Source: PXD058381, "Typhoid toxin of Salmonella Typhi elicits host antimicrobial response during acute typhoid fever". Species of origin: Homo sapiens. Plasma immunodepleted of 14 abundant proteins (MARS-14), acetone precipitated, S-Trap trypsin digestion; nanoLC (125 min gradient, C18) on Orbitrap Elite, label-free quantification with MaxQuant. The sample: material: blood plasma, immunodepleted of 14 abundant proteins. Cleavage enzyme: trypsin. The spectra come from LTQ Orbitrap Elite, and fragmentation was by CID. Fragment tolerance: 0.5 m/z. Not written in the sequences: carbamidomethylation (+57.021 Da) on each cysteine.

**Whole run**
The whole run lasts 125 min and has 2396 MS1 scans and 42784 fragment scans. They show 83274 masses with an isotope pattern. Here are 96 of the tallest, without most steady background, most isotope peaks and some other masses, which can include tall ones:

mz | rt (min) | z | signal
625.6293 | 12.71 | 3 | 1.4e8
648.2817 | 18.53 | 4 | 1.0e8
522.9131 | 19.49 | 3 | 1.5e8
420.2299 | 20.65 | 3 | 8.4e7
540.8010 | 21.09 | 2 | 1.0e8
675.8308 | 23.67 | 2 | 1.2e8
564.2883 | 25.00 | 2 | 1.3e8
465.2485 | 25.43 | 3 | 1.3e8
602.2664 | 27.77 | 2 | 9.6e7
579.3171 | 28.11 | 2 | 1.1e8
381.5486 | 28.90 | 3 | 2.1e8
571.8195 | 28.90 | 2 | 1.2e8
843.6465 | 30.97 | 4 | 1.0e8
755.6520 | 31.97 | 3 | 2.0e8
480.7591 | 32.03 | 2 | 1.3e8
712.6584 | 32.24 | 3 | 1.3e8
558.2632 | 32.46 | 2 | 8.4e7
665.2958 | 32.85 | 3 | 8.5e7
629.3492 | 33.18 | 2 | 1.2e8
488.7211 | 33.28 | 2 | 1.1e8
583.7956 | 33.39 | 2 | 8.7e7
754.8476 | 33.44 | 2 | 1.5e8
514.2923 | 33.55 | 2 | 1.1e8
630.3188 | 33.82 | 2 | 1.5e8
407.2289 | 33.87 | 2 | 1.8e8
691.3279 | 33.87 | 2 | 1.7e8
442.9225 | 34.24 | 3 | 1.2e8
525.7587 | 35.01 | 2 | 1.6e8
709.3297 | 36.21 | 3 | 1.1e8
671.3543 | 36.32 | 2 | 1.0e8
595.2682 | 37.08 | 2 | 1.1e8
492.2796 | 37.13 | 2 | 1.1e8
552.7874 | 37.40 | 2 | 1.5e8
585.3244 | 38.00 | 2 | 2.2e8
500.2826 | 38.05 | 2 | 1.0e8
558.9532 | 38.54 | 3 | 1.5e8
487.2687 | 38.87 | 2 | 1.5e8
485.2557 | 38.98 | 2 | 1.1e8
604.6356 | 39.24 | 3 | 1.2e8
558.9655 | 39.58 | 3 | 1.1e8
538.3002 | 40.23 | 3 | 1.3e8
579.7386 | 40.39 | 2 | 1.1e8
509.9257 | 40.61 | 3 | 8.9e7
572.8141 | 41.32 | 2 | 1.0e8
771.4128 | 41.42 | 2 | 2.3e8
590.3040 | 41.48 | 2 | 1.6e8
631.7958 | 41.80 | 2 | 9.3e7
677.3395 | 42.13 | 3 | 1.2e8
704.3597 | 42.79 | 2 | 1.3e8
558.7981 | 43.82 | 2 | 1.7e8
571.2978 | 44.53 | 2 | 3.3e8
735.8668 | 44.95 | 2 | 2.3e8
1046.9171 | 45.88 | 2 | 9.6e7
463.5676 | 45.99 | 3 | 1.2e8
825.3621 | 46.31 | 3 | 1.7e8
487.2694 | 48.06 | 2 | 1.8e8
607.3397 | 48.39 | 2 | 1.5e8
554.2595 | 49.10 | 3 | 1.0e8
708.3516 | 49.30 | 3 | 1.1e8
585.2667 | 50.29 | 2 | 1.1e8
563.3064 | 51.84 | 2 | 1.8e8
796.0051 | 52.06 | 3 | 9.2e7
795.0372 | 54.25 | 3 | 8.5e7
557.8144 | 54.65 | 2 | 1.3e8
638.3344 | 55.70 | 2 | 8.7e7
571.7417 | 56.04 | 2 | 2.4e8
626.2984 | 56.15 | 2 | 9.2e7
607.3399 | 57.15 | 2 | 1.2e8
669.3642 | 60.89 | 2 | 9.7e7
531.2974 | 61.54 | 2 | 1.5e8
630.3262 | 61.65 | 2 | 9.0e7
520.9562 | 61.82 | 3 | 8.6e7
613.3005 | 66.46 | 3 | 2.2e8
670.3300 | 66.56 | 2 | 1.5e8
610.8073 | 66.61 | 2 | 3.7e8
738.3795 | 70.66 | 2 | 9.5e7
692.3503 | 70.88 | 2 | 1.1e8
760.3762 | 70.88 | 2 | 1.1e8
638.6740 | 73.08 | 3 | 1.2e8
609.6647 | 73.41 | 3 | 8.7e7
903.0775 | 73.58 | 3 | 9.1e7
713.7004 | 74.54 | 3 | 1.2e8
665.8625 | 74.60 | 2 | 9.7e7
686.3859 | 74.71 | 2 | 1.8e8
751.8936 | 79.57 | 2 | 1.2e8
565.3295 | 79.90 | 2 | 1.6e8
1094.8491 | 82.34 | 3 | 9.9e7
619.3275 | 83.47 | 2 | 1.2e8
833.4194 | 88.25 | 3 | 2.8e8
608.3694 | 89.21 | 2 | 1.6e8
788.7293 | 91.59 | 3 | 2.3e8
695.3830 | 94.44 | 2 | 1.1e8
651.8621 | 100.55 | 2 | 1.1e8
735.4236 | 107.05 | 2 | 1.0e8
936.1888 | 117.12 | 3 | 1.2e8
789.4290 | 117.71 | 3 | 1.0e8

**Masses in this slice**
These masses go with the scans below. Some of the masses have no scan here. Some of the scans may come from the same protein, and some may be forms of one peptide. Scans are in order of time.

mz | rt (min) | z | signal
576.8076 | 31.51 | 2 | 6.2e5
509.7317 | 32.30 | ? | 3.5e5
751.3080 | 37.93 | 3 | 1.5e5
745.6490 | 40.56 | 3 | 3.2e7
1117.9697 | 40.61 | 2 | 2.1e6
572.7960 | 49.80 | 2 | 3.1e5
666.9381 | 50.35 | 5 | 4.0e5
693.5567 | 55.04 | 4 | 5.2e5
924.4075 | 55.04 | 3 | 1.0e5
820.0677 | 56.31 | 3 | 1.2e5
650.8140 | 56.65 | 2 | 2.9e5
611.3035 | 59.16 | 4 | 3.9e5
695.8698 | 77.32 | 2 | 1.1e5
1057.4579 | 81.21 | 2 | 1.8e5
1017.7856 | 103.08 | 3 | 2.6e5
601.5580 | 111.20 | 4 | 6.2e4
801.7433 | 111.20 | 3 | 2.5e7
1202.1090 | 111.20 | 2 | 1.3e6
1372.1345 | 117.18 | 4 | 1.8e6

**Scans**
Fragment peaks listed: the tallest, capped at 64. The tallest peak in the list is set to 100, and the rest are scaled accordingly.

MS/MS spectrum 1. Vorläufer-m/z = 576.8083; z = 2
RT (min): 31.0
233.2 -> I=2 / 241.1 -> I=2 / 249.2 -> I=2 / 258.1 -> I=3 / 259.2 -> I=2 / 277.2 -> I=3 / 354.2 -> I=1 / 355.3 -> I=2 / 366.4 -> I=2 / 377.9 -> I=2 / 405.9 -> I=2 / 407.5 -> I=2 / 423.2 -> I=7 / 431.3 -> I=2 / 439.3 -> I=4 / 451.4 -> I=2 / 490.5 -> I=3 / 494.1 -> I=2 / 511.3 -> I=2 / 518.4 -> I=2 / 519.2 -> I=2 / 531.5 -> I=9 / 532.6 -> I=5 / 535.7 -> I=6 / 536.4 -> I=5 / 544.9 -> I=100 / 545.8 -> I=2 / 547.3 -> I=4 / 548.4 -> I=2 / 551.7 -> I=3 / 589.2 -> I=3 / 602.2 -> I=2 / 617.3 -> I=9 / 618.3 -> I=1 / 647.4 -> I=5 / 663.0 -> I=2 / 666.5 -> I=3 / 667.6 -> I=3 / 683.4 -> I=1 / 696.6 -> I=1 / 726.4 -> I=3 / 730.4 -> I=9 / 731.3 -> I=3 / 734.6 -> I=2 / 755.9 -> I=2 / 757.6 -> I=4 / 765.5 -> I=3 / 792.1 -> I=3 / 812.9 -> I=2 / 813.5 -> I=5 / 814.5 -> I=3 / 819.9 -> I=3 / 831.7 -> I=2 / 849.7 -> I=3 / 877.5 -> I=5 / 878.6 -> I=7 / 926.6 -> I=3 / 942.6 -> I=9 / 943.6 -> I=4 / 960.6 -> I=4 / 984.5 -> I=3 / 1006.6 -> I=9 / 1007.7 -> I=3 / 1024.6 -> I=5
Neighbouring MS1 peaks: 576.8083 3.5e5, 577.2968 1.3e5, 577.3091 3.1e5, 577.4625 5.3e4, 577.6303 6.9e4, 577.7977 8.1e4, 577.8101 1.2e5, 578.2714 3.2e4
Likeliest peptide: M(ox)RDVVLFEK (90%)
Source protein: Plasminogen (PLG, P00747) (or a close relative)
Interpreted peaks:
233.2 -> I=2 (unassigned) / 241.1 -> I=2 (unassigned) / 249.2 -> I=2 (unassigned) / 258.1 -> I=3 (y2-H2O) / 259.2 -> I=2 (unassigned) / 277.2 -> I=3 (unassigned) / 354.2 -> I=1 (unassigned) / 355.3 -> I=2 (unassigned) / 366.4 -> I=2 (unassigned) / 377.9 -> I=2 (unassigned) / 405.9 -> I=2 (unassigned) / 407.5 -> I=2 (unassigned) / 423.2 -> I=7 (y3) / 431.3 -> I=2 (unassigned) / 439.3 -> I=4 (unassigned) / 451.4 -> I=2 (unassigned) / 490.5 -> I=3 (unassigned) / 494.1 -> I=2 (unassigned) / 511.3 -> I=2 (unassigned) / 518.4 -> I=2 (unassigned) / 519.2 -> I=2 (unassigned) / 531.5 -> I=9 (unassigned) / 532.6 -> I=5 (unassigned) / 535.7 -> I=6 (unassigned) / 536.4 -> I=5 (y4) / 544.9 -> I=100 (unassigned) / 545.8 -> I=2 (unassigned) / 547.3 -> I=4 (unassigned) / 548.4 -> I=2 (unassigned) / 551.7 -> I=3 (unassigned) / 589.2 -> I=3 (unassigned) / 602.2 -> I=2 (unassigned) / 617.3 -> I=9 (b5) / 618.3 -> I=1 (unassigned) / 647.4 -> I=5 (unassigned) / 663.0 -> I=2 (unassigned) / 666.5 -> I=3 (unassigned) / 667.6 -> I=3 (unassigned) / 683.4 -> I=1 (unassigned) / 696.6 -> I=1 (unassigned) / 726.4 -> I=3 (unassigned) / 730.4 -> I=9 (b6) / 731.3 -> I=3 (b6 iso1) / 734.6 -> I=2 (y6) / 755.9 -> I=2 (unassigned) / 757.6 -> I=4 (unassigned) / 765.5 -> I=3 (unassigned) / 792.1 -> I=3 (unassigned) / 812.9 -> I=2 (unassigned) / 813.5 -> I=5 (unassigned) / 814.5 -> I=3 (unassigned) / 819.9 -> I=3 (unassigned) / 831.7 -> I=2 (unassigned) / 849.7 -> I=3 (unassigned) / 877.5 -> I=5 (b7) / 878.6 -> I=7 (unassigned) / 926.6 -> I=3 (unassigned) / 942.6 -> I=9 (unassigned) / 943.6 -> I=4 (unassigned) / 960.6 -> I=4 (unassigned) / 984.5 -> I=3 (unassigned) / 1006.6 -> I=9 (b8) / 1007.7 -> I=3 (b8 iso1) / 1024.6 -> I=5 (unassigned)

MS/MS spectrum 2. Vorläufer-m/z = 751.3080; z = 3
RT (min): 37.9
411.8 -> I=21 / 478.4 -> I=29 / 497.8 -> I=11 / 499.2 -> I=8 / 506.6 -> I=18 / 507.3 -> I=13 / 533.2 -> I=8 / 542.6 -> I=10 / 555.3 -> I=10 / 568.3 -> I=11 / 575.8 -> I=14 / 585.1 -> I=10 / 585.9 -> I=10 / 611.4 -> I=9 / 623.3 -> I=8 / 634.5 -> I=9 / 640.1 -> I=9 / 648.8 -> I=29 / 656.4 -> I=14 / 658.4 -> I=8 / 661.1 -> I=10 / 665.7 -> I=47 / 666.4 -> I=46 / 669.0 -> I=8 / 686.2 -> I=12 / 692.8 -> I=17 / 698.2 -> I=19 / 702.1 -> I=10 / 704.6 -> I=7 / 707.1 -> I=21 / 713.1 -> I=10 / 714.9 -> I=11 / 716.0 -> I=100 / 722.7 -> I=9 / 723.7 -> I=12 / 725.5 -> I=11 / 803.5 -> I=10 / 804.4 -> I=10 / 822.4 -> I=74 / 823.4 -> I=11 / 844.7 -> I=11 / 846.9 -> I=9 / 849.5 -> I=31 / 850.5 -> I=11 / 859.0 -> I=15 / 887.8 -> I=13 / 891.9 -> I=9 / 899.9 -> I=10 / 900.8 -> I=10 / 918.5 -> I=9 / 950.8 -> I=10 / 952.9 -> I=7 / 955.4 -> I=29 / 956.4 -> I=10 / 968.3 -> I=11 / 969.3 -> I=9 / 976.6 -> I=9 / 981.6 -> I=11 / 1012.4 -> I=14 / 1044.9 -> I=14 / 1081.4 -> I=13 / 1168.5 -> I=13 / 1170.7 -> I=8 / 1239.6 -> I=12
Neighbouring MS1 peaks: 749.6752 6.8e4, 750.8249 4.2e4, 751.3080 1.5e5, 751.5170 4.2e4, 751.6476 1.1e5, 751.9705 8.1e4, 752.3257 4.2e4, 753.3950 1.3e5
Likeliest peptide: none found

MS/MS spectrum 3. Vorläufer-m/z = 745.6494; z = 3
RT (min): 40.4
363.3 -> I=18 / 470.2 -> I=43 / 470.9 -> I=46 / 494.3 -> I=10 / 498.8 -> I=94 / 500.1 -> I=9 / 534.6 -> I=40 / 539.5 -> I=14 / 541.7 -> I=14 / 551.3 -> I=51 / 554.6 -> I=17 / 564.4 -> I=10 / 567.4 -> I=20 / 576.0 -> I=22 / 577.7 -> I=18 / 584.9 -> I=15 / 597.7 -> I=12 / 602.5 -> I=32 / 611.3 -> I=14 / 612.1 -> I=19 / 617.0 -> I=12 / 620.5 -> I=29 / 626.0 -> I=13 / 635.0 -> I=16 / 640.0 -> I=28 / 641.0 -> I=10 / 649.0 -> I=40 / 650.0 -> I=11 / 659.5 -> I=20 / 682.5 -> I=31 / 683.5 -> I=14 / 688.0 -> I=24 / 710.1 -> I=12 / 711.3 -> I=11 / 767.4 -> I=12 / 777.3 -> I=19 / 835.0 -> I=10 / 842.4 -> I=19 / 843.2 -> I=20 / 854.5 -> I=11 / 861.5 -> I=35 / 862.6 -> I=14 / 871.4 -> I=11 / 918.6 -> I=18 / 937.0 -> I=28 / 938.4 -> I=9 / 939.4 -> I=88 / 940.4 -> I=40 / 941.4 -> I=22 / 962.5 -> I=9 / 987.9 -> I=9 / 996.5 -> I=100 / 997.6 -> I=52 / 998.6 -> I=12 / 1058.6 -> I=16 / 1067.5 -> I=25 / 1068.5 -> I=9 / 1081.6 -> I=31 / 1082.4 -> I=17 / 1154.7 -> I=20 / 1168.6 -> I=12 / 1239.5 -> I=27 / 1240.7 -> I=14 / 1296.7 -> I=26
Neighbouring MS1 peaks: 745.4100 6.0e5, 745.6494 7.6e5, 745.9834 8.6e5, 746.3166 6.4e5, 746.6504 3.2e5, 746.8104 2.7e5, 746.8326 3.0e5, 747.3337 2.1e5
Likeliest peptide: KEDSCQLGYSAGPCMGMTSR (99%)
Source protein: Protein AMBP (AMBP, P02760)
Interpreted peaks:
363.3 -> I=18 (y3) / 470.2 -> I=43 (unassigned) / 470.9 -> I=46 (unassigned) / 494.3 -> I=10 (y4) / 498.8 -> I=94 (y9++) / 500.1 -> I=9 (unassigned) / 534.6 -> I=40 (y10++) / 539.5 -> I=14 (unassigned) / 541.7 -> I=14 (unassigned) / 551.3 -> I=51 (y5) / 554.6 -> I=17 (unassigned) / 564.4 -> I=10 (unassigned) / 567.4 -> I=20 (unassigned) / 576.0 -> I=22 (b10-H2O++) / 577.7 -> I=18 (y11++) / 584.9 -> I=15 (b10++) / 597.7 -> I=12 (unassigned) / 602.5 -> I=32 (unassigned) / 611.3 -> I=14 (unassigned) / 612.1 -> I=19 (unassigned) / 617.0 -> I=12 (unassigned) / 620.5 -> I=29 (b11++ or b5) / 626.0 -> I=13 (unassigned) / 635.0 -> I=16 (unassigned) / 640.0 -> I=28 (b12-H2O++) / 641.0 -> I=10 (unassigned) / 649.0 -> I=40 (b12++) / 650.0 -> I=11 (unassigned) / 659.5 -> I=20 (y12++) / 682.5 -> I=31 (y6) / 683.5 -> I=14 (y6 iso1) / 688.0 -> I=24 (y13++) / 710.1 -> I=12 (unassigned) / 711.3 -> I=11 (unassigned) / 767.4 -> I=12 (unassigned) / 777.3 -> I=19 (b14++) / 835.0 -> I=10 (unassigned) / 842.4 -> I=19 (y7) / 843.2 -> I=20 (unassigned) / 854.5 -> I=11 (unassigned) / 861.5 -> I=35 (b7) / 862.6 -> I=14 (b7 iso1) / 871.4 -> I=11 (b16++) / 918.6 -> I=18 (b8) / 937.0 -> I=28 (b17++) / 938.4 -> I=9 (unassigned) / 939.4 -> I=88 (y8) / 940.4 -> I=40 (y8 iso1) / 941.4 -> I=22 (unassigned) / 962.5 -> I=9 (unassigned) / 987.9 -> I=9 (unassigned) / 996.5 -> I=100 (y9) / 997.6 -> I=52 (y9 iso1) / 998.6 -> I=12 (unassigned) / 1058.6 -> I=16 (unassigned) / 1067.5 -> I=25 (y10) / 1068.5 -> I=9 (y10 iso1) / 1081.6 -> I=31 (b9) / 1082.4 -> I=17 (b9 iso1) / 1154.7 -> I=20 (y11) / 1168.6 -> I=12 (b10) / 1239.5 -> I=27 (b11) / 1240.7 -> I=14 (b11 iso1) / 1296.7 -> I=26 (b12)

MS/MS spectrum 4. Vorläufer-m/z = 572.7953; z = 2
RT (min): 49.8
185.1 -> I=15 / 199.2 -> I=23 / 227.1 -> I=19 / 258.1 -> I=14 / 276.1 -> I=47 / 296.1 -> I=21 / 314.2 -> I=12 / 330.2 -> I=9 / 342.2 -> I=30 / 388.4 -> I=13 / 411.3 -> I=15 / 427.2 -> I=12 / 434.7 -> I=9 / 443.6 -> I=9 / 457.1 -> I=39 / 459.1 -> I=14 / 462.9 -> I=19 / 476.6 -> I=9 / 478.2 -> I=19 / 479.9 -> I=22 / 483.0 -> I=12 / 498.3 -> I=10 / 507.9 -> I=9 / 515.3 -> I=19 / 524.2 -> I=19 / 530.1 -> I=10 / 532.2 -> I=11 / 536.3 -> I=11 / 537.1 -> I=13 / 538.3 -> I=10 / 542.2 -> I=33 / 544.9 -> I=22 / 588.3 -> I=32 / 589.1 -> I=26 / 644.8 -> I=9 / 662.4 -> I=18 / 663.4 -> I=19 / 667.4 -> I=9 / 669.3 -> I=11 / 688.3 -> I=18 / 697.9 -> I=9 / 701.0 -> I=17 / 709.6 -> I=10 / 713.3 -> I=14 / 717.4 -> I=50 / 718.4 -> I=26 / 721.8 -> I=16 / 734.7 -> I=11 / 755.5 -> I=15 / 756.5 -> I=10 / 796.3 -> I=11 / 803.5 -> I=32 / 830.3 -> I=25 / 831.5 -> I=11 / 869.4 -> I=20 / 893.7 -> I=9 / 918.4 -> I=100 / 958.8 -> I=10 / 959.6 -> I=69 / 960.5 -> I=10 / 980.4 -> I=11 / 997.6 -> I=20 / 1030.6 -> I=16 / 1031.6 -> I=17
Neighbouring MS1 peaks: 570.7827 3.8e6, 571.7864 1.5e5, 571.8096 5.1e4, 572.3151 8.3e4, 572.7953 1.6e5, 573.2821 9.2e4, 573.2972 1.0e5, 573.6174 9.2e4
Likeliest peptide: LLDS(fo)LPSDTR (60%); LLDSLPS(fo)DTR (25%)
These differ only in where the modification sits.
Source protein: Plasma protease C1 inhibitor (SERPING1, P05155)
Interpreted peaks (top candidate):
185.1 -> I=15 (unassigned) / 199.2 -> I=23 (a2) / 227.1 -> I=19 (b2) / 258.1 -> I=14 (y2-H2O) / 276.1 -> I=47 (y2) / 296.1 -> I=21 (unassigned) / 314.2 -> I=12 (a3) / 330.2 -> I=9 (unassigned) / 342.2 -> I=30 (b3) / 388.4 -> I=13 (unassigned) / 411.3 -> I=15 (unassigned) / 427.2 -> I=12 (unassigned) / 434.7 -> I=9 (unassigned) / 443.6 -> I=9 (unassigned) / 457.1 -> I=39 (b4) / 459.1 -> I=14 (unassigned) / 462.9 -> I=19 (unassigned) / 476.6 -> I=9 (unassigned) / 478.2 -> I=19 (y4) / 479.9 -> I=22 (unassigned) / 483.0 -> I=12 (unassigned) / 498.3 -> I=10 (unassigned) / 507.9 -> I=9 (unassigned) / 515.3 -> I=19 (unassigned) / 524.2 -> I=19 (unassigned) / 530.1 -> I=10 (unassigned) / 532.2 -> I=11 (unassigned) / 536.3 -> I=11 (unassigned) / 537.1 -> I=13 (unassigned) / 538.3 -> I=10 (unassigned) / 542.2 -> I=33 (unassigned) / 544.9 -> I=22 (unassigned) / 588.3 -> I=32 (unassigned) / 589.1 -> I=26 (unassigned) / 644.8 -> I=9 (unassigned) / 662.4 -> I=18 (unassigned) / 663.4 -> I=19 (unassigned) / 667.4 -> I=9 (b6) / 669.3 -> I=11 (unassigned) / 688.3 -> I=18 (y6) / 697.9 -> I=9 (unassigned) / 701.0 -> I=17 (unassigned) / 709.6 -> I=10 (unassigned) / 713.3 -> I=14 (unassigned) / 717.4 -> I=50 (unassigned) / 718.4 -> I=26 (unassigned) / 721.8 -> I=16 (unassigned) / 734.7 -> I=11 (unassigned) / 755.5 -> I=15 (unassigned) / 756.5 -> I=10 (unassigned) / 796.3 -> I=11 (unassigned) / 803.5 -> I=32 (y7) / 830.3 -> I=25 (unassigned) / 831.5 -> I=11 (unassigned) / 869.4 -> I=20 (b8) / 893.7 -> I=9 (unassigned) / 918.4 -> I=100 (y8) / 958.8 -> I=10 (unassigned) / 959.6 -> I=69 (unassigned) / 960.5 -> I=10 (unassigned) / 980.4 -> I=11 (unassigned) / 997.6 -> I=20 (unassigned) / 1030.6 -> I=16 (unassigned) / 1031.6 -> I=17 (y9)

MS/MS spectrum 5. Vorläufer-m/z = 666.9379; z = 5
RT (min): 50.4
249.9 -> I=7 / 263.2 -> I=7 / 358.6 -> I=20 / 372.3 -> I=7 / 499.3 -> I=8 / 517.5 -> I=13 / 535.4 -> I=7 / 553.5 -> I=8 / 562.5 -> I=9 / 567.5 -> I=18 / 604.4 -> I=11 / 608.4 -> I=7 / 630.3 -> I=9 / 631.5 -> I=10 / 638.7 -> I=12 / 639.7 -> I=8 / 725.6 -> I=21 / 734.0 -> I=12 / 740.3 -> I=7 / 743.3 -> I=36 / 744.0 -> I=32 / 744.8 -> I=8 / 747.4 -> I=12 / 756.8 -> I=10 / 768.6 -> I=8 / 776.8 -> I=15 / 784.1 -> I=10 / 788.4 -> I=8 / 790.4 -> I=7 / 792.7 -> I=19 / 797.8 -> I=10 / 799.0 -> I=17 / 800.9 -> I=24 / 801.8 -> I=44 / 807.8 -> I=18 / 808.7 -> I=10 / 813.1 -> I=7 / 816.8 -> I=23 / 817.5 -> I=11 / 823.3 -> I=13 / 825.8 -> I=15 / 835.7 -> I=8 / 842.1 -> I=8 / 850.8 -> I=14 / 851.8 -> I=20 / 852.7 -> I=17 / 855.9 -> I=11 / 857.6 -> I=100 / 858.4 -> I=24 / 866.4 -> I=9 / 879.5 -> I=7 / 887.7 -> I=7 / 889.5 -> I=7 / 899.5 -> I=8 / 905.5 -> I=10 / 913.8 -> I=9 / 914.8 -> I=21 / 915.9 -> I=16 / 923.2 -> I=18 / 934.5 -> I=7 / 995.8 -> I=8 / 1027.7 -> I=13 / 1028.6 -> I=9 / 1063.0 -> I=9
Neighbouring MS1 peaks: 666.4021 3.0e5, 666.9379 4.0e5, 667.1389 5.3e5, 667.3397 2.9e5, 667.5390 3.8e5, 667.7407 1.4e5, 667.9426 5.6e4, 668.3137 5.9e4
Likeliest peptide: EVKCPFPSRPDNGFVNYPAKPTLYYKDK (90%)
Source protein: Beta-2-glycoprotein 1 (APOH, P02749)
Interpreted peaks:
249.9 -> I=7 (unassigned) / 263.2 -> I=7 (unassigned) / 358.6 -> I=20 (unassigned) / 372.3 -> I=7 (y3-H2O) / 499.3 -> I=8 (b4-H2O) / 517.5 -> I=13 (b4) / 535.4 -> I=7 (y4-H2O) / 553.5 -> I=8 (y4) / 562.5 -> I=9 (unassigned) / 567.5 -> I=18 (unassigned) / 604.4 -> I=11 (unassigned) / 608.4 -> I=7 (unassigned) / 630.3 -> I=9 (unassigned) / 631.5 -> I=10 (unassigned) / 638.7 -> I=12 (unassigned) / 639.7 -> I=8 (unassigned) / 725.6 -> I=21 (unassigned) / 734.0 -> I=12 (unassigned) / 740.3 -> I=7 (unassigned) / 743.3 -> I=36 (b13++) / 744.0 -> I=32 (y12++) / 744.8 -> I=8 (unassigned) / 747.4 -> I=12 (unassigned) / 756.8 -> I=10 (unassigned) / 768.6 -> I=8 (unassigned) / 776.8 -> I=15 (unassigned) / 784.1 -> I=10 (unassigned) / 788.4 -> I=8 (unassigned) / 790.4 -> I=7 (unassigned) / 792.7 -> I=19 (unassigned) / 797.8 -> I=10 (unassigned) / 799.0 -> I=17 (unassigned) / 800.9 -> I=24 (unassigned) / 801.8 -> I=44 (unassigned) / 807.8 -> I=18 (unassigned) / 808.7 -> I=10 (unassigned) / 813.1 -> I=7 (unassigned) / 816.8 -> I=23 (b14++) / 817.5 -> I=11 (unassigned) / 823.3 -> I=13 (unassigned) / 825.8 -> I=15 (unassigned) / 835.7 -> I=8 (unassigned) / 842.1 -> I=8 (unassigned) / 850.8 -> I=14 (y14++) / 851.8 -> I=20 (unassigned) / 852.7 -> I=17 (unassigned) / 855.9 -> I=11 (unassigned) / 857.6 -> I=100 (unassigned) / 858.4 -> I=24 (unassigned) / 866.4 -> I=9 (b15++) / 879.5 -> I=7 (unassigned) / 887.7 -> I=7 (unassigned) / 889.5 -> I=7 (unassigned) / 899.5 -> I=8 (unassigned) / 905.5 -> I=10 (unassigned) / 913.8 -> I=9 (unassigned) / 914.8 -> I=21 (unassigned) / 915.9 -> I=16 (unassigned) / 923.2 -> I=18 (b16++) / 934.5 -> I=7 (unassigned) / 995.8 -> I=8 (b17-H2O++) / 1027.7 -> I=13 (y8) / 1028.6 -> I=9 (y8 iso1) / 1063.0 -> I=9 (unassigned)

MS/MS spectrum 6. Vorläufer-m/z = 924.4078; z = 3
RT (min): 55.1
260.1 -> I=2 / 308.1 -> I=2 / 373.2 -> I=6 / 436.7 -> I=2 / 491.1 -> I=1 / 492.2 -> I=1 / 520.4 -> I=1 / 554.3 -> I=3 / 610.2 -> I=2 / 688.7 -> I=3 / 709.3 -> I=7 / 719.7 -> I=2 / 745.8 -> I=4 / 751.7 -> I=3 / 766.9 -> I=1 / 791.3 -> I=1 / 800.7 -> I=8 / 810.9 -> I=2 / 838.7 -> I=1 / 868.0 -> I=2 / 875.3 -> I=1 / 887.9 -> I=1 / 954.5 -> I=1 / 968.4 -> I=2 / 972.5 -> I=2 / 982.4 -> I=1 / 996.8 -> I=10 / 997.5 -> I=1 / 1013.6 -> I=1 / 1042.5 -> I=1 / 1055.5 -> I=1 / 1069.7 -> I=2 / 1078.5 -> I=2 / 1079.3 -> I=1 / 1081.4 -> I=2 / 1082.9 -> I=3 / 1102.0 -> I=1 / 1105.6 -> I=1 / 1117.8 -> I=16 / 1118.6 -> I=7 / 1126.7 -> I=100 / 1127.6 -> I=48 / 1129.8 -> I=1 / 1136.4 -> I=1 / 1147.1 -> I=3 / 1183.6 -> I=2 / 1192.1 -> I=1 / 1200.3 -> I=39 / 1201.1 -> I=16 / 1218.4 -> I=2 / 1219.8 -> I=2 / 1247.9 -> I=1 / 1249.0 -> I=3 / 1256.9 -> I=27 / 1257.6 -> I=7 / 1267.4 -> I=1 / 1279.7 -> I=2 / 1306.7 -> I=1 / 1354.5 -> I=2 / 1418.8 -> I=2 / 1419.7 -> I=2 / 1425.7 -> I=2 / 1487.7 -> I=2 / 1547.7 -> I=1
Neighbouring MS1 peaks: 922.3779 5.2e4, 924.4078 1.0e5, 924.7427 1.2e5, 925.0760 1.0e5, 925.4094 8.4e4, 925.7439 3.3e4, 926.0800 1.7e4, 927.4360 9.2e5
Likeliest peptide: CVLFPYGGCQGN(deam)GNKFYSEKECR (85%)
Source protein: Protein AMBP (AMBP, P02760)
Interpreted peaks:
260.1 -> I=2 (b2) / 308.1 -> I=2 (unassigned) / 373.2 -> I=6 (b3) / 436.7 -> I=2 (unassigned) / 491.1 -> I=1 (unassigned) / 492.2 -> I=1 (unassigned) / 520.4 -> I=1 (unassigned) / 554.3 -> I=3 (unassigned) / 610.2 -> I=2 (unassigned) / 688.7 -> I=3 (unassigned) / 709.3 -> I=7 (y11++) / 719.7 -> I=2 (unassigned) / 745.8 -> I=4 (unassigned) / 751.7 -> I=3 (y19+++) / 766.9 -> I=1 (unassigned) / 791.3 -> I=1 (unassigned) / 800.7 -> I=8 (y20+++) / 810.9 -> I=2 (unassigned) / 838.7 -> I=1 (unassigned) / 868.0 -> I=2 (unassigned) / 875.3 -> I=1 (unassigned) / 887.9 -> I=1 (unassigned) / 954.5 -> I=1 (unassigned) / 968.4 -> I=2 (unassigned) / 972.5 -> I=2 (unassigned) / 982.4 -> I=1 (unassigned) / 996.8 -> I=10 (y17++) / 997.5 -> I=1 (unassigned) / 1013.6 -> I=1 (unassigned) / 1042.5 -> I=1 (unassigned) / 1055.5 -> I=1 (unassigned) / 1069.7 -> I=2 (unassigned) / 1078.5 -> I=2 (y18++) / 1079.3 -> I=1 (unassigned) / 1081.4 -> I=2 (b19-H2O++) / 1082.9 -> I=3 (unassigned) / 1102.0 -> I=1 (unassigned) / 1105.6 -> I=1 (unassigned) / 1117.8 -> I=16 (y19-H2O++) / 1118.6 -> I=7 (unassigned) / 1126.7 -> I=100 (y19++) / 1127.6 -> I=48 (unassigned) / 1129.8 -> I=1 (unassigned) / 1136.4 -> I=1 (unassigned) / 1147.1 -> I=3 (unassigned) / 1183.6 -> I=2 (unassigned) / 1192.1 -> I=1 (unassigned) / 1200.3 -> I=39 (y20++) / 1201.1 -> I=16 (unassigned) / 1218.4 -> I=2 (unassigned) / 1219.8 -> I=2 (unassigned) / 1247.9 -> I=1 (unassigned) / 1249.0 -> I=3 (unassigned) / 1256.9 -> I=27 (y21++) / 1257.6 -> I=7 (unassigned) / 1267.4 -> I=1 (unassigned) / 1279.7 -> I=2 (unassigned) / 1306.7 -> I=1 (unassigned) / 1354.5 -> I=2 (b12) / 1418.8 -> I=2 (unassigned) / 1419.7 -> I=2 (unassigned) / 1425.7 -> I=2 (unassigned) / 1487.7 -> I=2 (unassigned) / 1547.7 -> I=1 (unassigned)

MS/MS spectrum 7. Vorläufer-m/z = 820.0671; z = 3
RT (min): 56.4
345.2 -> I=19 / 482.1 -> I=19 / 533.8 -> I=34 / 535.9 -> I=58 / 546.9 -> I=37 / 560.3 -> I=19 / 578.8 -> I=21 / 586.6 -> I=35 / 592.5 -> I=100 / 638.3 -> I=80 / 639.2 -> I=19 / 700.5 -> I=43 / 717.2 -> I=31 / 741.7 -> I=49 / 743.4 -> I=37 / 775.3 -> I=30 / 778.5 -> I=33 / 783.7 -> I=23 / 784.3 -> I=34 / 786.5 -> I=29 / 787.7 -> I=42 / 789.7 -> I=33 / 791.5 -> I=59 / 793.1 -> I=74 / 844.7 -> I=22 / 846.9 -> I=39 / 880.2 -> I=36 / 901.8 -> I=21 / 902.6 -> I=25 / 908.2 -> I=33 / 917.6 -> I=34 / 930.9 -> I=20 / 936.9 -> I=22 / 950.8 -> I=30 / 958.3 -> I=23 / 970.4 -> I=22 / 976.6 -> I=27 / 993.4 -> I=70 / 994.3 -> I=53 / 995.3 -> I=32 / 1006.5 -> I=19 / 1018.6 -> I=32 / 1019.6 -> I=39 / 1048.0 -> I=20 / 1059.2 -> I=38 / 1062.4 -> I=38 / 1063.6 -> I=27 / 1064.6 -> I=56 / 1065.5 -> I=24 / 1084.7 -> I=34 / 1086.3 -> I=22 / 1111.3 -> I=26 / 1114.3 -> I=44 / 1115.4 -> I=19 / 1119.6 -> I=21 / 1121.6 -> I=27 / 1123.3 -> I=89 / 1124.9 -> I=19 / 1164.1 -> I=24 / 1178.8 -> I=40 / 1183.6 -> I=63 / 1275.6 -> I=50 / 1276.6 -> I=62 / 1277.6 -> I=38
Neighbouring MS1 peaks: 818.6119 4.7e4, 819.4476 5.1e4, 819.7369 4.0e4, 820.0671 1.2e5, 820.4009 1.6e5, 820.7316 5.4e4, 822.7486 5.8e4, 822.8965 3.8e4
Likeliest peptide: M(ox)STHARPICLPCTMEANLALR (99%)
Source protein: Complement C2 (C2, P06681)
Interpreted peaks:
345.2 -> I=19 (unassigned) / 482.1 -> I=19 (unassigned) / 533.8 -> I=34 (unassigned) / 535.9 -> I=58 (b9++) / 546.9 -> I=37 (unassigned) / 560.3 -> I=19 (unassigned) / 578.8 -> I=21 (unassigned) / 586.6 -> I=35 (y5) / 592.5 -> I=100 (b10++) / 638.3 -> I=80 (y11++) / 639.2 -> I=19 (unassigned) / 700.5 -> I=43 (b6) / 717.2 -> I=31 (unassigned) / 741.7 -> I=49 (unassigned) / 743.4 -> I=37 (unassigned) / 775.3 -> I=30 (y13++) / 778.5 -> I=33 (unassigned) / 783.7 -> I=23 (unassigned) / 784.3 -> I=34 (unassigned) / 786.5 -> I=29 (y7) / 787.7 -> I=42 (unassigned) / 789.7 -> I=33 (unassigned) / 791.5 -> I=59 (unassigned) / 793.1 -> I=74 (unassigned) / 844.7 -> I=22 (unassigned) / 846.9 -> I=39 (unassigned) / 880.2 -> I=36 (y15++) / 901.8 -> I=21 (b15++) / 902.6 -> I=25 (unassigned) / 908.2 -> I=33 (unassigned) / 917.6 -> I=34 (y8) / 930.9 -> I=20 (unassigned) / 936.9 -> I=22 (b16++) / 950.8 -> I=30 (unassigned) / 958.3 -> I=23 (y16++) / 970.4 -> I=22 (unassigned) / 976.6 -> I=27 (unassigned) / 993.4 -> I=70 (unassigned) / 994.3 -> I=53 (unassigned) / 995.3 -> I=32 (unassigned) / 1006.5 -> I=19 (unassigned) / 1018.6 -> I=32 (y9) / 1019.6 -> I=39 (unassigned) / 1048.0 -> I=20 (unassigned) / 1059.2 -> I=38 (unassigned) / 1062.4 -> I=38 (y18++) / 1063.6 -> I=27 (unassigned) / 1064.6 -> I=56 (unassigned) / 1065.5 -> I=24 (unassigned) / 1084.7 -> I=34 (unassigned) / 1086.3 -> I=22 (b19++) / 1111.3 -> I=26 (unassigned) / 1114.3 -> I=44 (unassigned) / 1115.4 -> I=19 (unassigned) / 1119.6 -> I=21 (unassigned) / 1121.6 -> I=27 (unassigned) / 1123.3 -> I=89 (unassigned) / 1124.9 -> I=19 (unassigned) / 1164.1 -> I=24 (unassigned) / 1178.8 -> I=40 (y10) / 1183.6 -> I=63 (b10) / 1275.6 -> I=50 (y11) / 1276.6 -> I=62 (unassigned) / 1277.6 -> I=38 (unassigned)

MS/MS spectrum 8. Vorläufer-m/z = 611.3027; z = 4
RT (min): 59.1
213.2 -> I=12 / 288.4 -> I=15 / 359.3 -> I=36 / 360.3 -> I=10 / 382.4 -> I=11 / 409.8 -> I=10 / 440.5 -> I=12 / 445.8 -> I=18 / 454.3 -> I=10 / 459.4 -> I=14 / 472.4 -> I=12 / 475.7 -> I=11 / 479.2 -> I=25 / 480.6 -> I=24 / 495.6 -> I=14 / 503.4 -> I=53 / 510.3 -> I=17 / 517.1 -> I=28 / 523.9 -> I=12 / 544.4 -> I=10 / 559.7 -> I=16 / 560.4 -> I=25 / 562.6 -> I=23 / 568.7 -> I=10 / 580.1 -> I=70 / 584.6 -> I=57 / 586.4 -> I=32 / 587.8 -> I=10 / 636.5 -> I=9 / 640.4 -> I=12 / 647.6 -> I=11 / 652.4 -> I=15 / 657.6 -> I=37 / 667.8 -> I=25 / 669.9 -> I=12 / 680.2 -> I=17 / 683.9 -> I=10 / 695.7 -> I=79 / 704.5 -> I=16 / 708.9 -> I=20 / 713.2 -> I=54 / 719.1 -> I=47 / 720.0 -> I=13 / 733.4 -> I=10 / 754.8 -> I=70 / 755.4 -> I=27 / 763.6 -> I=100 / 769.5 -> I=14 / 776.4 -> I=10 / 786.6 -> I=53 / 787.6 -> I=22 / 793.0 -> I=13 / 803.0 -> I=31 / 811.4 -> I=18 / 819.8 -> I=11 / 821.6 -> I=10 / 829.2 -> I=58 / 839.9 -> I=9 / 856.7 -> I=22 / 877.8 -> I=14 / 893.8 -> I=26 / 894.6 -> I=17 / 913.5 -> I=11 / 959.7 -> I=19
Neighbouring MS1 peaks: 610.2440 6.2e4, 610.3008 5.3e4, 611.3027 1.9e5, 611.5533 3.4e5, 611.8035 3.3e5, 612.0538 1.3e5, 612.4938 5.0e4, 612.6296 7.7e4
Relative to scan 7, this peptide measures about 16.00 Da lighter. Shared peaks include scan 7's y5 and y7. Moved by the same mass, divided by the ion's charge: that scan's b10++ to 584.6, b15++ to 893.8.
Likeliest peptide: MSTHARPICLPCTMEANLALR (99%)
Source protein: Complement C2 (C2, P06681)
Interpreted peaks:
213.2 -> I=12 (unassigned) / 288.4 -> I=15 (y2) / 359.3 -> I=36 (y3) / 360.3 -> I=10 (y3 iso1) / 382.4 -> I=11 (unassigned) / 409.8 -> I=10 (unassigned) / 440.5 -> I=12 (unassigned) / 445.8 -> I=18 (unassigned) / 454.3 -> I=10 (y4-H2O) / 459.4 -> I=14 (unassigned) / 472.4 -> I=12 (y4) / 475.7 -> I=11 (unassigned) / 479.2 -> I=25 (unassigned) / 480.6 -> I=24 (unassigned) / 495.6 -> I=14 (unassigned) / 503.4 -> I=53 (unassigned) / 510.3 -> I=17 (unassigned) / 517.1 -> I=28 (unassigned) / 523.9 -> I=12 (unassigned) / 544.4 -> I=10 (unassigned) / 559.7 -> I=16 (unassigned) / 560.4 -> I=25 (unassigned) / 562.6 -> I=23 (unassigned) / 568.7 -> I=10 (unassigned) / 580.1 -> I=70 (unassigned) / 584.6 -> I=57 (b10++) / 586.4 -> I=32 (y5) / 587.8 -> I=10 (unassigned) / 636.5 -> I=9 (unassigned) / 640.4 -> I=12 (y6-NH3) / 647.6 -> I=11 (unassigned) / 652.4 -> I=15 (unassigned) / 657.6 -> I=37 (y6) / 667.8 -> I=25 (unassigned) / 669.9 -> I=12 (unassigned) / 680.2 -> I=17 (unassigned) / 683.9 -> I=10 (unassigned) / 695.7 -> I=79 (unassigned) / 704.5 -> I=16 (unassigned) / 708.9 -> I=20 (unassigned) / 713.2 -> I=54 (b12++) / 719.1 -> I=47 (b19+++) / 720.0 -> I=13 (unassigned) / 733.4 -> I=10 (unassigned) / 754.8 -> I=70 (unassigned) / 755.4 -> I=27 (unassigned) / 763.6 -> I=100 (b13++) / 769.5 -> I=14 (y7-NH3) / 776.4 -> I=10 (unassigned) / 786.6 -> I=53 (y7) / 787.6 -> I=22 (y7 iso1) / 793.0 -> I=13 (unassigned) / 803.0 -> I=31 (unassigned) / 811.4 -> I=18 (unassigned) / 819.8 -> I=11 (unassigned) / 821.6 -> I=10 (unassigned) / 829.2 -> I=58 (b14++) / 839.9 -> I=9 (unassigned) / 856.7 -> I=22 (unassigned) / 877.8 -> I=14 (unassigned) / 893.8 -> I=26 (b15++) / 894.6 -> I=17 (unassigned) / 913.5 -> I=11 (unassigned) / 959.7 -> I=19 (unassigned)

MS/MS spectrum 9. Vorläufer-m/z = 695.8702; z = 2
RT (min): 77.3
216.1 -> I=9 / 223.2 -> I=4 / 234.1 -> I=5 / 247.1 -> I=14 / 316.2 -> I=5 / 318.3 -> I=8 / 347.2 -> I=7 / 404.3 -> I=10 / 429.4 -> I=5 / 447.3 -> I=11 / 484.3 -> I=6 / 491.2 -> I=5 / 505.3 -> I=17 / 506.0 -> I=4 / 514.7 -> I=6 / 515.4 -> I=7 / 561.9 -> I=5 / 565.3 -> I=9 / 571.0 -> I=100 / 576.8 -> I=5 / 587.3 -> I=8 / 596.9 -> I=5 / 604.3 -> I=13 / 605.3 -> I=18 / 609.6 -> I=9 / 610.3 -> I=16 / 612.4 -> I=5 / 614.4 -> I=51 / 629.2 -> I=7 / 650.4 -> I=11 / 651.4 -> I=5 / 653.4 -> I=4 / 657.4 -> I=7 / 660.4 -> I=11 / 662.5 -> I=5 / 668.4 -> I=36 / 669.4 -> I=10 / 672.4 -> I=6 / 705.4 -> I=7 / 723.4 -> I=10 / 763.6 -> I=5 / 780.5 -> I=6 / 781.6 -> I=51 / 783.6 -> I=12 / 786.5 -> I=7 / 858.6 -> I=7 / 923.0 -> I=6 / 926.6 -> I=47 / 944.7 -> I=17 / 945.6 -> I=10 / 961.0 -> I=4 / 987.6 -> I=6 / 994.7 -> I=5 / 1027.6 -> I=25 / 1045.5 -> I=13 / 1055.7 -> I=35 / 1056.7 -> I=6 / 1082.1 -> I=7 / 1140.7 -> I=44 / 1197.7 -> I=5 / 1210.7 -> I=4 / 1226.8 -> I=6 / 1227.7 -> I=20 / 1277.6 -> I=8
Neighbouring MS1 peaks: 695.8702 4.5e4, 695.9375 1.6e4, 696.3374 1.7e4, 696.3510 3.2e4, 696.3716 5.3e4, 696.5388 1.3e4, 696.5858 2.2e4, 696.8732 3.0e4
Likeliest peptide: YSLT(-h2o)YIYTGLSK (65%); YS(-h2o)LTYIYTGLSK (15%)
These differ only in where the modification sits.
Source protein: Zinc-alpha-2-glycoprotein (AZGP1, P25311)
Interpreted peaks (top candidate):
216.1 -> I=9 (unassigned) / 223.2 -> I=4 (a2) / 234.1 -> I=5 (unassigned) / 247.1 -> I=14 (unassigned) / 316.2 -> I=5 (unassigned) / 318.3 -> I=8 (unassigned) / 347.2 -> I=7 (y3) / 404.3 -> I=10 (y4) / 429.4 -> I=5 (b4-H2O) / 447.3 -> I=11 (b4) / 484.3 -> I=6 (unassigned) / 491.2 -> I=5 (unassigned) / 505.3 -> I=17 (y5) / 506.0 -> I=4 (unassigned) / 514.7 -> I=6 (unassigned) / 515.4 -> I=7 (unassigned) / 561.9 -> I=5 (unassigned) / 565.3 -> I=9 (unassigned) / 571.0 -> I=100 (y10++) / 576.8 -> I=5 (unassigned) / 587.3 -> I=8 (unassigned) / 596.9 -> I=5 (unassigned) / 604.3 -> I=13 (unassigned) / 605.3 -> I=18 (unassigned) / 609.6 -> I=9 (unassigned) / 610.3 -> I=16 (b5) / 612.4 -> I=5 (unassigned) / 614.4 -> I=51 (y11++) / 629.2 -> I=7 (unassigned) / 650.4 -> I=11 (y6-H2O) / 651.4 -> I=5 (unassigned) / 653.4 -> I=4 (unassigned) / 657.4 -> I=7 (unassigned) / 660.4 -> I=11 (unassigned) / 662.5 -> I=5 (unassigned) / 668.4 -> I=36 (y6) / 669.4 -> I=10 (y6 iso1) / 672.4 -> I=6 (unassigned) / 705.4 -> I=7 (b6-H2O) / 723.4 -> I=10 (b6) / 763.6 -> I=5 (y7-H2O) / 780.5 -> I=6 (unassigned) / 781.6 -> I=51 (y7) / 783.6 -> I=12 (unassigned) / 786.5 -> I=7 (unassigned) / 858.6 -> I=7 (unassigned) / 923.0 -> I=6 (unassigned) / 926.6 -> I=47 (y8-H2O) / 944.7 -> I=17 (y8) / 945.6 -> I=10 (y8 iso1) / 961.0 -> I=4 (unassigned) / 987.6 -> I=6 (b8) / 994.7 -> I=5 (unassigned) / 1027.6 -> I=25 (y9) / 1045.5 -> I=13 (unassigned) / 1055.7 -> I=35 (unassigned) / 1056.7 -> I=6 (unassigned) / 1082.1 -> I=7 (unassigned) / 1140.7 -> I=44 (y10) / 1197.7 -> I=5 (unassigned) / 1210.7 -> I=4 (y11-NH3) / 1226.8 -> I=6 (b11-H2O) / 1227.7 -> I=20 (y11) / 1277.6 -> I=8 (unassigned)

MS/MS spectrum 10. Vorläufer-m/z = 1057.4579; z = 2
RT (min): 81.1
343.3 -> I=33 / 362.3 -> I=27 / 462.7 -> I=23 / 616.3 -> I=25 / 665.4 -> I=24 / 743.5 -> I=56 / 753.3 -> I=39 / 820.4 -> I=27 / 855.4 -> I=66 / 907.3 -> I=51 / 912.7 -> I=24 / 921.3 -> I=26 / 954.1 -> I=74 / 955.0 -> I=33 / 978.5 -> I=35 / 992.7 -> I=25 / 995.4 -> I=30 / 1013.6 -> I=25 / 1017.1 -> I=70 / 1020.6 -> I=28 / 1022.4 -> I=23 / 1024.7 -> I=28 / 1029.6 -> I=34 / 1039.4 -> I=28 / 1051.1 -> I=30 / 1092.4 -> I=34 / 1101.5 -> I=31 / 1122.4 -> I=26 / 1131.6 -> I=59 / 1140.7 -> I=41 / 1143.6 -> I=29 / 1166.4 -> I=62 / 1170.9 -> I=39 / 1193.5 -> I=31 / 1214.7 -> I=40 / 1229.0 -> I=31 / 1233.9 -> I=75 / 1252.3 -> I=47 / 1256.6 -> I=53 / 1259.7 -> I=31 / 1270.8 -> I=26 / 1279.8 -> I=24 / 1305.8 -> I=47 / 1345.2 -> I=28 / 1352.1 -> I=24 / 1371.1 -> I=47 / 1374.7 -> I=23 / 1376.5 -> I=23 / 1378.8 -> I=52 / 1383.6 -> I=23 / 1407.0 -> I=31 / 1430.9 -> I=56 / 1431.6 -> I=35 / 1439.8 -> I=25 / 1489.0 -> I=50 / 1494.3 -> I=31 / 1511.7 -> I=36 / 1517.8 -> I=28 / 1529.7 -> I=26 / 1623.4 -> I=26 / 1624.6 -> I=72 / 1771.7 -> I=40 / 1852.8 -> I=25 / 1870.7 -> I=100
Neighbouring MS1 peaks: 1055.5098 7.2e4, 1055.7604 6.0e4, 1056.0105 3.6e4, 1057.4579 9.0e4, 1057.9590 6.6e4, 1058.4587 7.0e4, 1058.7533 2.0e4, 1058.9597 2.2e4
Likeliest peptide: (fo)-CSYTEDAQCIDGTIEVPK (90%)
Source protein: Beta-2-glycoprotein 1 (APOH, P02749)
Interpreted peaks:
343.3 -> I=33 (y3) / 362.3 -> I=27 (unassigned) / 462.7 -> I=23 (unassigned) / 616.3 -> I=25 (unassigned) / 665.4 -> I=24 (unassigned) / 743.5 -> I=56 (y7) / 753.3 -> I=39 (unassigned) / 820.4 -> I=27 (unassigned) / 855.4 -> I=66 (b7) / 907.3 -> I=51 (unassigned) / 912.7 -> I=24 (unassigned) / 921.3 -> I=26 (unassigned) / 954.1 -> I=74 (unassigned) / 955.0 -> I=33 (unassigned) / 978.5 -> I=35 (unassigned) / 992.7 -> I=25 (unassigned) / 995.4 -> I=30 (unassigned) / 1013.6 -> I=25 (unassigned) / 1017.1 -> I=70 (unassigned) / 1020.6 -> I=28 (unassigned) / 1022.4 -> I=23 (unassigned) / 1024.7 -> I=28 (unassigned) / 1029.6 -> I=34 (unassigned) / 1039.4 -> I=28 (unassigned) / 1051.1 -> I=30 (unassigned) / 1092.4 -> I=34 (unassigned) / 1101.5 -> I=31 (unassigned) / 1122.4 -> I=26 (unassigned) / 1131.6 -> I=59 (y10) / 1140.7 -> I=41 (unassigned) / 1143.6 -> I=29 (b9) / 1166.4 -> I=62 (unassigned) / 1170.9 -> I=39 (unassigned) / 1193.5 -> I=31 (unassigned) / 1214.7 -> I=40 (unassigned) / 1229.0 -> I=31 (unassigned) / 1233.9 -> I=75 (unassigned) / 1252.3 -> I=47 (unassigned) / 1256.6 -> I=53 (b10) / 1259.7 -> I=31 (y11) / 1270.8 -> I=26 (unassigned) / 1279.8 -> I=24 (unassigned) / 1305.8 -> I=47 (unassigned) / 1345.2 -> I=28 (unassigned) / 1352.1 -> I=24 (unassigned) / 1371.1 -> I=47 (unassigned) / 1374.7 -> I=23 (unassigned) / 1376.5 -> I=23 (unassigned) / 1378.8 -> I=52 (unassigned) / 1383.6 -> I=23 (unassigned) / 1407.0 -> I=31 (unassigned) / 1430.9 -> I=56 (unassigned) / 1431.6 -> I=35 (unassigned) / 1439.8 -> I=25 (unassigned) / 1489.0 -> I=50 (unassigned) / 1494.3 -> I=31 (unassigned) / 1511.7 -> I=36 (unassigned) / 1517.8 -> I=28 (unassigned) / 1529.7 -> I=26 (b13) / 1623.4 -> I=26 (unassigned) / 1624.6 -> I=72 (b14-H2O) / 1771.7 -> I=40 (b15) / 1852.8 -> I=25 (b16-H2O) / 1870.7 -> I=100 (b16)

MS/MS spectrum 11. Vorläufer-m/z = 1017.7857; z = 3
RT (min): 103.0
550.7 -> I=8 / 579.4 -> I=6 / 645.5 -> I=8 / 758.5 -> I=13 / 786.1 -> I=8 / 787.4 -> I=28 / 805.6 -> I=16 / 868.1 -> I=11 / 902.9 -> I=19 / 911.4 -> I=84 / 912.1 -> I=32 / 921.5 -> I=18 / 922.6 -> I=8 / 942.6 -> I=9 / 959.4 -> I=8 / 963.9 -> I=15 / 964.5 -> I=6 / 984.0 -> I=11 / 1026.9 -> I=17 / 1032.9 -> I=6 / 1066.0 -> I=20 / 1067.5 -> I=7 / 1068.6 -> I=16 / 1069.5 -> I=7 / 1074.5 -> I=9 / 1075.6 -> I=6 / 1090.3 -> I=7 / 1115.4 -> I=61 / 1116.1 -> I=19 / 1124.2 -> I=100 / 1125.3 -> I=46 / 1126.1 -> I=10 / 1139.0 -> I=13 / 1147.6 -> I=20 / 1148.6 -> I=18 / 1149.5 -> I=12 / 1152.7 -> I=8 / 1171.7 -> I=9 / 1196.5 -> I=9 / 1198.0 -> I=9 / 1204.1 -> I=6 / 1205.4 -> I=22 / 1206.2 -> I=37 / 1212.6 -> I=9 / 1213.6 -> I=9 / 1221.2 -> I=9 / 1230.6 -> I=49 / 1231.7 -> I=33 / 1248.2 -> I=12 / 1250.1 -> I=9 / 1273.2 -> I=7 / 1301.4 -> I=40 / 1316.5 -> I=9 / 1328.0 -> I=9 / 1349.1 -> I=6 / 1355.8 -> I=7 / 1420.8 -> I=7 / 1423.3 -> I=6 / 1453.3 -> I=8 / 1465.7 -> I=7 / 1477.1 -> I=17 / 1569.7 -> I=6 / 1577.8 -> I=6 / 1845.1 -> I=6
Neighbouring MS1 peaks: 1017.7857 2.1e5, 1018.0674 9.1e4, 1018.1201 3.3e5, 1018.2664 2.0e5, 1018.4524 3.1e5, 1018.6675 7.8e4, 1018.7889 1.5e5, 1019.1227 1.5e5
Likeliest peptide: YTTFEYPNTISFSCNTGFYLN(-nh3)GADSAK (35%)
Source protein: Beta-2-glycoprotein 1 (APOH, P02749), if the peptide is right
Interpreted peaks:
550.7 -> I=8 (unassigned) / 579.4 -> I=6 (unassigned) / 645.5 -> I=8 (y7) / 758.5 -> I=13 (y8) / 786.1 -> I=8 (unassigned) / 787.4 -> I=28 (b6-H2O) / 805.6 -> I=16 (b6) / 868.1 -> I=11 (y16++) / 902.9 -> I=19 (unassigned) / 911.4 -> I=84 (y17++) / 912.1 -> I=32 (unassigned) / 921.5 -> I=18 (y9) / 922.6 -> I=8 (y9 iso1) / 942.6 -> I=9 (unassigned) / 959.4 -> I=8 (unassigned) / 963.9 -> I=15 (b16++) / 964.5 -> I=6 (unassigned) / 984.0 -> I=11 (unassigned) / 1026.9 -> I=17 (unassigned) / 1032.9 -> I=6 (unassigned) / 1066.0 -> I=20 (b18++) / 1067.5 -> I=7 (unassigned) / 1068.6 -> I=16 (y10) / 1069.5 -> I=7 (y10 iso1) / 1074.5 -> I=9 (unassigned) / 1075.6 -> I=6 (unassigned) / 1090.3 -> I=7 (unassigned) / 1115.4 -> I=61 (y21-H2O++) / 1116.1 -> I=19 (unassigned) / 1124.2 -> I=100 (y21++) / 1125.3 -> I=46 (unassigned) / 1126.1 -> I=10 (unassigned) / 1139.0 -> I=13 (unassigned) / 1147.6 -> I=20 (b19++) / 1148.6 -> I=18 (unassigned) / 1149.5 -> I=12 (unassigned) / 1152.7 -> I=8 (unassigned) / 1171.7 -> I=9 (unassigned) / 1196.5 -> I=9 (unassigned) / 1198.0 -> I=9 (unassigned) / 1204.1 -> I=6 (b20++) / 1205.4 -> I=22 (unassigned) / 1206.2 -> I=37 (unassigned) / 1212.6 -> I=9 (b10-H2O) / 1213.6 -> I=9 (b10-NH3) / 1221.2 -> I=9 (unassigned) / 1230.6 -> I=49 (b10) / 1231.7 -> I=33 (b10 iso1) / 1248.2 -> I=12 (unassigned) / 1250.1 -> I=9 (unassigned) / 1273.2 -> I=7 (unassigned) / 1301.4 -> I=40 (unassigned) / 1316.5 -> I=9 (b23++) / 1328.0 -> I=9 (unassigned) / 1349.1 -> I=6 (unassigned) / 1355.8 -> I=7 (unassigned) / 1420.8 -> I=7 (unassigned) / 1423.3 -> I=6 (unassigned) / 1453.3 -> I=8 (b26++) / 1465.7 -> I=7 (unassigned) / 1477.1 -> I=17 (unassigned) / 1569.7 -> I=6 (y15-H2O) / 1577.8 -> I=6 (unassigned) / 1845.1 -> I=6 (unassigned)

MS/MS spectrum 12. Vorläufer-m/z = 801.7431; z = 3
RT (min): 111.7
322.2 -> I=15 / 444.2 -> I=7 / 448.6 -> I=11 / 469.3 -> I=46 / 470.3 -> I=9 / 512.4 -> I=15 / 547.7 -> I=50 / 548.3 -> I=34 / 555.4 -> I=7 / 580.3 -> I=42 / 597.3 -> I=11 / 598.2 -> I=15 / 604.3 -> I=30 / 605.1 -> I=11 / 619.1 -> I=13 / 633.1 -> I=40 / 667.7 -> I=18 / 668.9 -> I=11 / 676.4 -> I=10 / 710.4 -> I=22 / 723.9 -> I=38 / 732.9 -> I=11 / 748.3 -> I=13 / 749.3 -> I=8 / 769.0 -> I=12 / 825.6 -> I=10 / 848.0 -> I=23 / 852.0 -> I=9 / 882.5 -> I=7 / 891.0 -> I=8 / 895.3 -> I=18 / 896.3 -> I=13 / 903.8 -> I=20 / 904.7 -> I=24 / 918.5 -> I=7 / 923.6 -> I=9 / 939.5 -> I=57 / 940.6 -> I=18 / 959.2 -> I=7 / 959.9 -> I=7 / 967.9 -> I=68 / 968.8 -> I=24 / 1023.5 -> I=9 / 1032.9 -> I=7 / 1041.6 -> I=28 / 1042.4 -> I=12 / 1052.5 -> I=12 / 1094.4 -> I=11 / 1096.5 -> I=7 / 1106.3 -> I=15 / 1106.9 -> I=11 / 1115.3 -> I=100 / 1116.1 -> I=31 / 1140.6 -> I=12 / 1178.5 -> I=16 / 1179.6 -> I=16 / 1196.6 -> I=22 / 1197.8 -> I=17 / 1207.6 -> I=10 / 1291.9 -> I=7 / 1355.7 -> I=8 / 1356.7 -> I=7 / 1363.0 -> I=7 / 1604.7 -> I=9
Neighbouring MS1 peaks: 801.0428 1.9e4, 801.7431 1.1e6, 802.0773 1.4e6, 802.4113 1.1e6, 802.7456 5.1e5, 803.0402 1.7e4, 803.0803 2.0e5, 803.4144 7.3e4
Likeliest peptide: HVEDVPAFQALGSLNDLQFFR (99%)
Source protein: Zinc-alpha-2-glycoprotein (AZGP1, P25311)
Interpreted peaks:
322.2 -> I=15 (y2) / 444.2 -> I=7 (unassigned) / 448.6 -> I=11 (unassigned) / 469.3 -> I=46 (y3) / 470.3 -> I=9 (y3 iso1) / 512.4 -> I=15 (b9++) / 547.7 -> I=50 (b10++) / 548.3 -> I=34 (unassigned) / 555.4 -> I=7 (unassigned) / 580.3 -> I=42 (b5) / 597.3 -> I=11 (y4) / 598.2 -> I=15 (unassigned) / 604.3 -> I=30 (b11++) / 605.1 -> I=11 (unassigned) / 619.1 -> I=13 (unassigned) / 633.1 -> I=40 (b12++) / 667.7 -> I=18 (unassigned) / 668.9 -> I=11 (unassigned) / 676.4 -> I=10 (b13++) / 710.4 -> I=22 (y5) / 723.9 -> I=38 (b14-H2O++) / 732.9 -> I=11 (b14++) / 748.3 -> I=13 (b7) / 749.3 -> I=8 (b7 iso1) / 769.0 -> I=12 (unassigned) / 825.6 -> I=10 (unassigned) / 848.0 -> I=23 (unassigned) / 852.0 -> I=9 (unassigned) / 882.5 -> I=7 (unassigned) / 891.0 -> I=8 (unassigned) / 895.3 -> I=18 (b8) / 896.3 -> I=13 (b8 iso1) / 903.8 -> I=20 (unassigned) / 904.7 -> I=24 (unassigned) / 918.5 -> I=7 (unassigned) / 923.6 -> I=9 (unassigned) / 939.5 -> I=57 (y7) / 940.6 -> I=18 (y7 iso1) / 959.2 -> I=7 (b18-H2O++) / 959.9 -> I=7 (unassigned) / 967.9 -> I=68 (b18++) / 968.8 -> I=24 (unassigned) / 1023.5 -> I=9 (b9) / 1032.9 -> I=7 (unassigned) / 1041.6 -> I=28 (b19++) / 1042.4 -> I=12 (unassigned) / 1052.5 -> I=12 (y8) / 1094.4 -> I=11 (b10) / 1096.5 -> I=7 (unassigned) / 1106.3 -> I=15 (unassigned) / 1106.9 -> I=11 (unassigned) / 1115.3 -> I=100 (b20++) / 1116.1 -> I=31 (unassigned) / 1140.6 -> I=12 (unassigned) / 1178.5 -> I=16 (unassigned) / 1179.6 -> I=16 (y10-NH3 or a11) / 1196.6 -> I=22 (y10) / 1197.8 -> I=17 (y10 iso1) / 1207.6 -> I=10 (b11) / 1291.9 -> I=7 (unassigned) / 1355.7 -> I=8 (unassigned) / 1356.7 -> I=7 (unassigned) / 1363.0 -> I=7 (unassigned) / 1604.7 -> I=9 (unassigned)

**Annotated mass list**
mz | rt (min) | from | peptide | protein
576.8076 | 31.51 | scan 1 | M(ox)RDVVLFEK | PLG (or a close relative)
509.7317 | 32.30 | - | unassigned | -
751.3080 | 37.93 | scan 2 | unassigned | -
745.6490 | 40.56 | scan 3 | KEDSCQLGYSAGPCMGMTSR | AMBP
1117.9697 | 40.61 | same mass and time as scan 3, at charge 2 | KEDSCQLGYSAGPCMGMTSR | AMBP
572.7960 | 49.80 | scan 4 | LLDS(fo)LPSDTR (site uncertain) | SERPING1
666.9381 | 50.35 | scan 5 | EVKCPFPSRPDNGFVNYPAKPTLYYKDK | APOH
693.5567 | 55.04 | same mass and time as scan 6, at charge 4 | CVLFPYGGCQGN(deam)GNKFYSEKECR | AMBP
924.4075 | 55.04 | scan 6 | CVLFPYGGCQGN(deam)GNKFYSEKECR | AMBP
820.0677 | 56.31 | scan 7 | M(ox)STHARPICLPCTMEANLALR | C2
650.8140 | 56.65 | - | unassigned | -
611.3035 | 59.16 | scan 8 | MSTHARPICLPCTMEANLALR | C2
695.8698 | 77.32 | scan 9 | YSLT(-h2o)YIYTGLSK (site uncertain) | AZGP1
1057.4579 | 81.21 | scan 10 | (fo)-CSYTEDAQCIDGTIEVPK | APOH
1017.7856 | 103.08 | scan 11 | YTTFEYPNTISFSCNTGFYLN(-nh3)GADSAK (only a guess) | APOH, if the peptide is right
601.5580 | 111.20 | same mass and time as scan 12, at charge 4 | HVEDVPAFQALGSLNDLQFFR | AZGP1
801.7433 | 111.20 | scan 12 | HVEDVPAFQALGSLNDLQFFR | AZGP1
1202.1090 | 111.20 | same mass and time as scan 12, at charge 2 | HVEDVPAFQALGSLNDLQFFR | AZGP1
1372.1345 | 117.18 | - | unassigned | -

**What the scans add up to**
- Scans 3 and 6: 2 peptides of Protein AMBP (AMBP, P02760). These scans cover residues 227-246 and 312-334 of its 352 residues.
- Scans 5 and 10: 2 peptides of Beta-2-glycoprotein 1 (APOH, P02749). These scans cover residues 202-229 and 307-324 of its 345 residues. Scan 11 may belong here too.
- Scans 9 and 12: 2 peptides of Zinc-alpha-2-glycoprotein (AZGP1, P25311). These scans cover residues 28-60 of its 298 residues.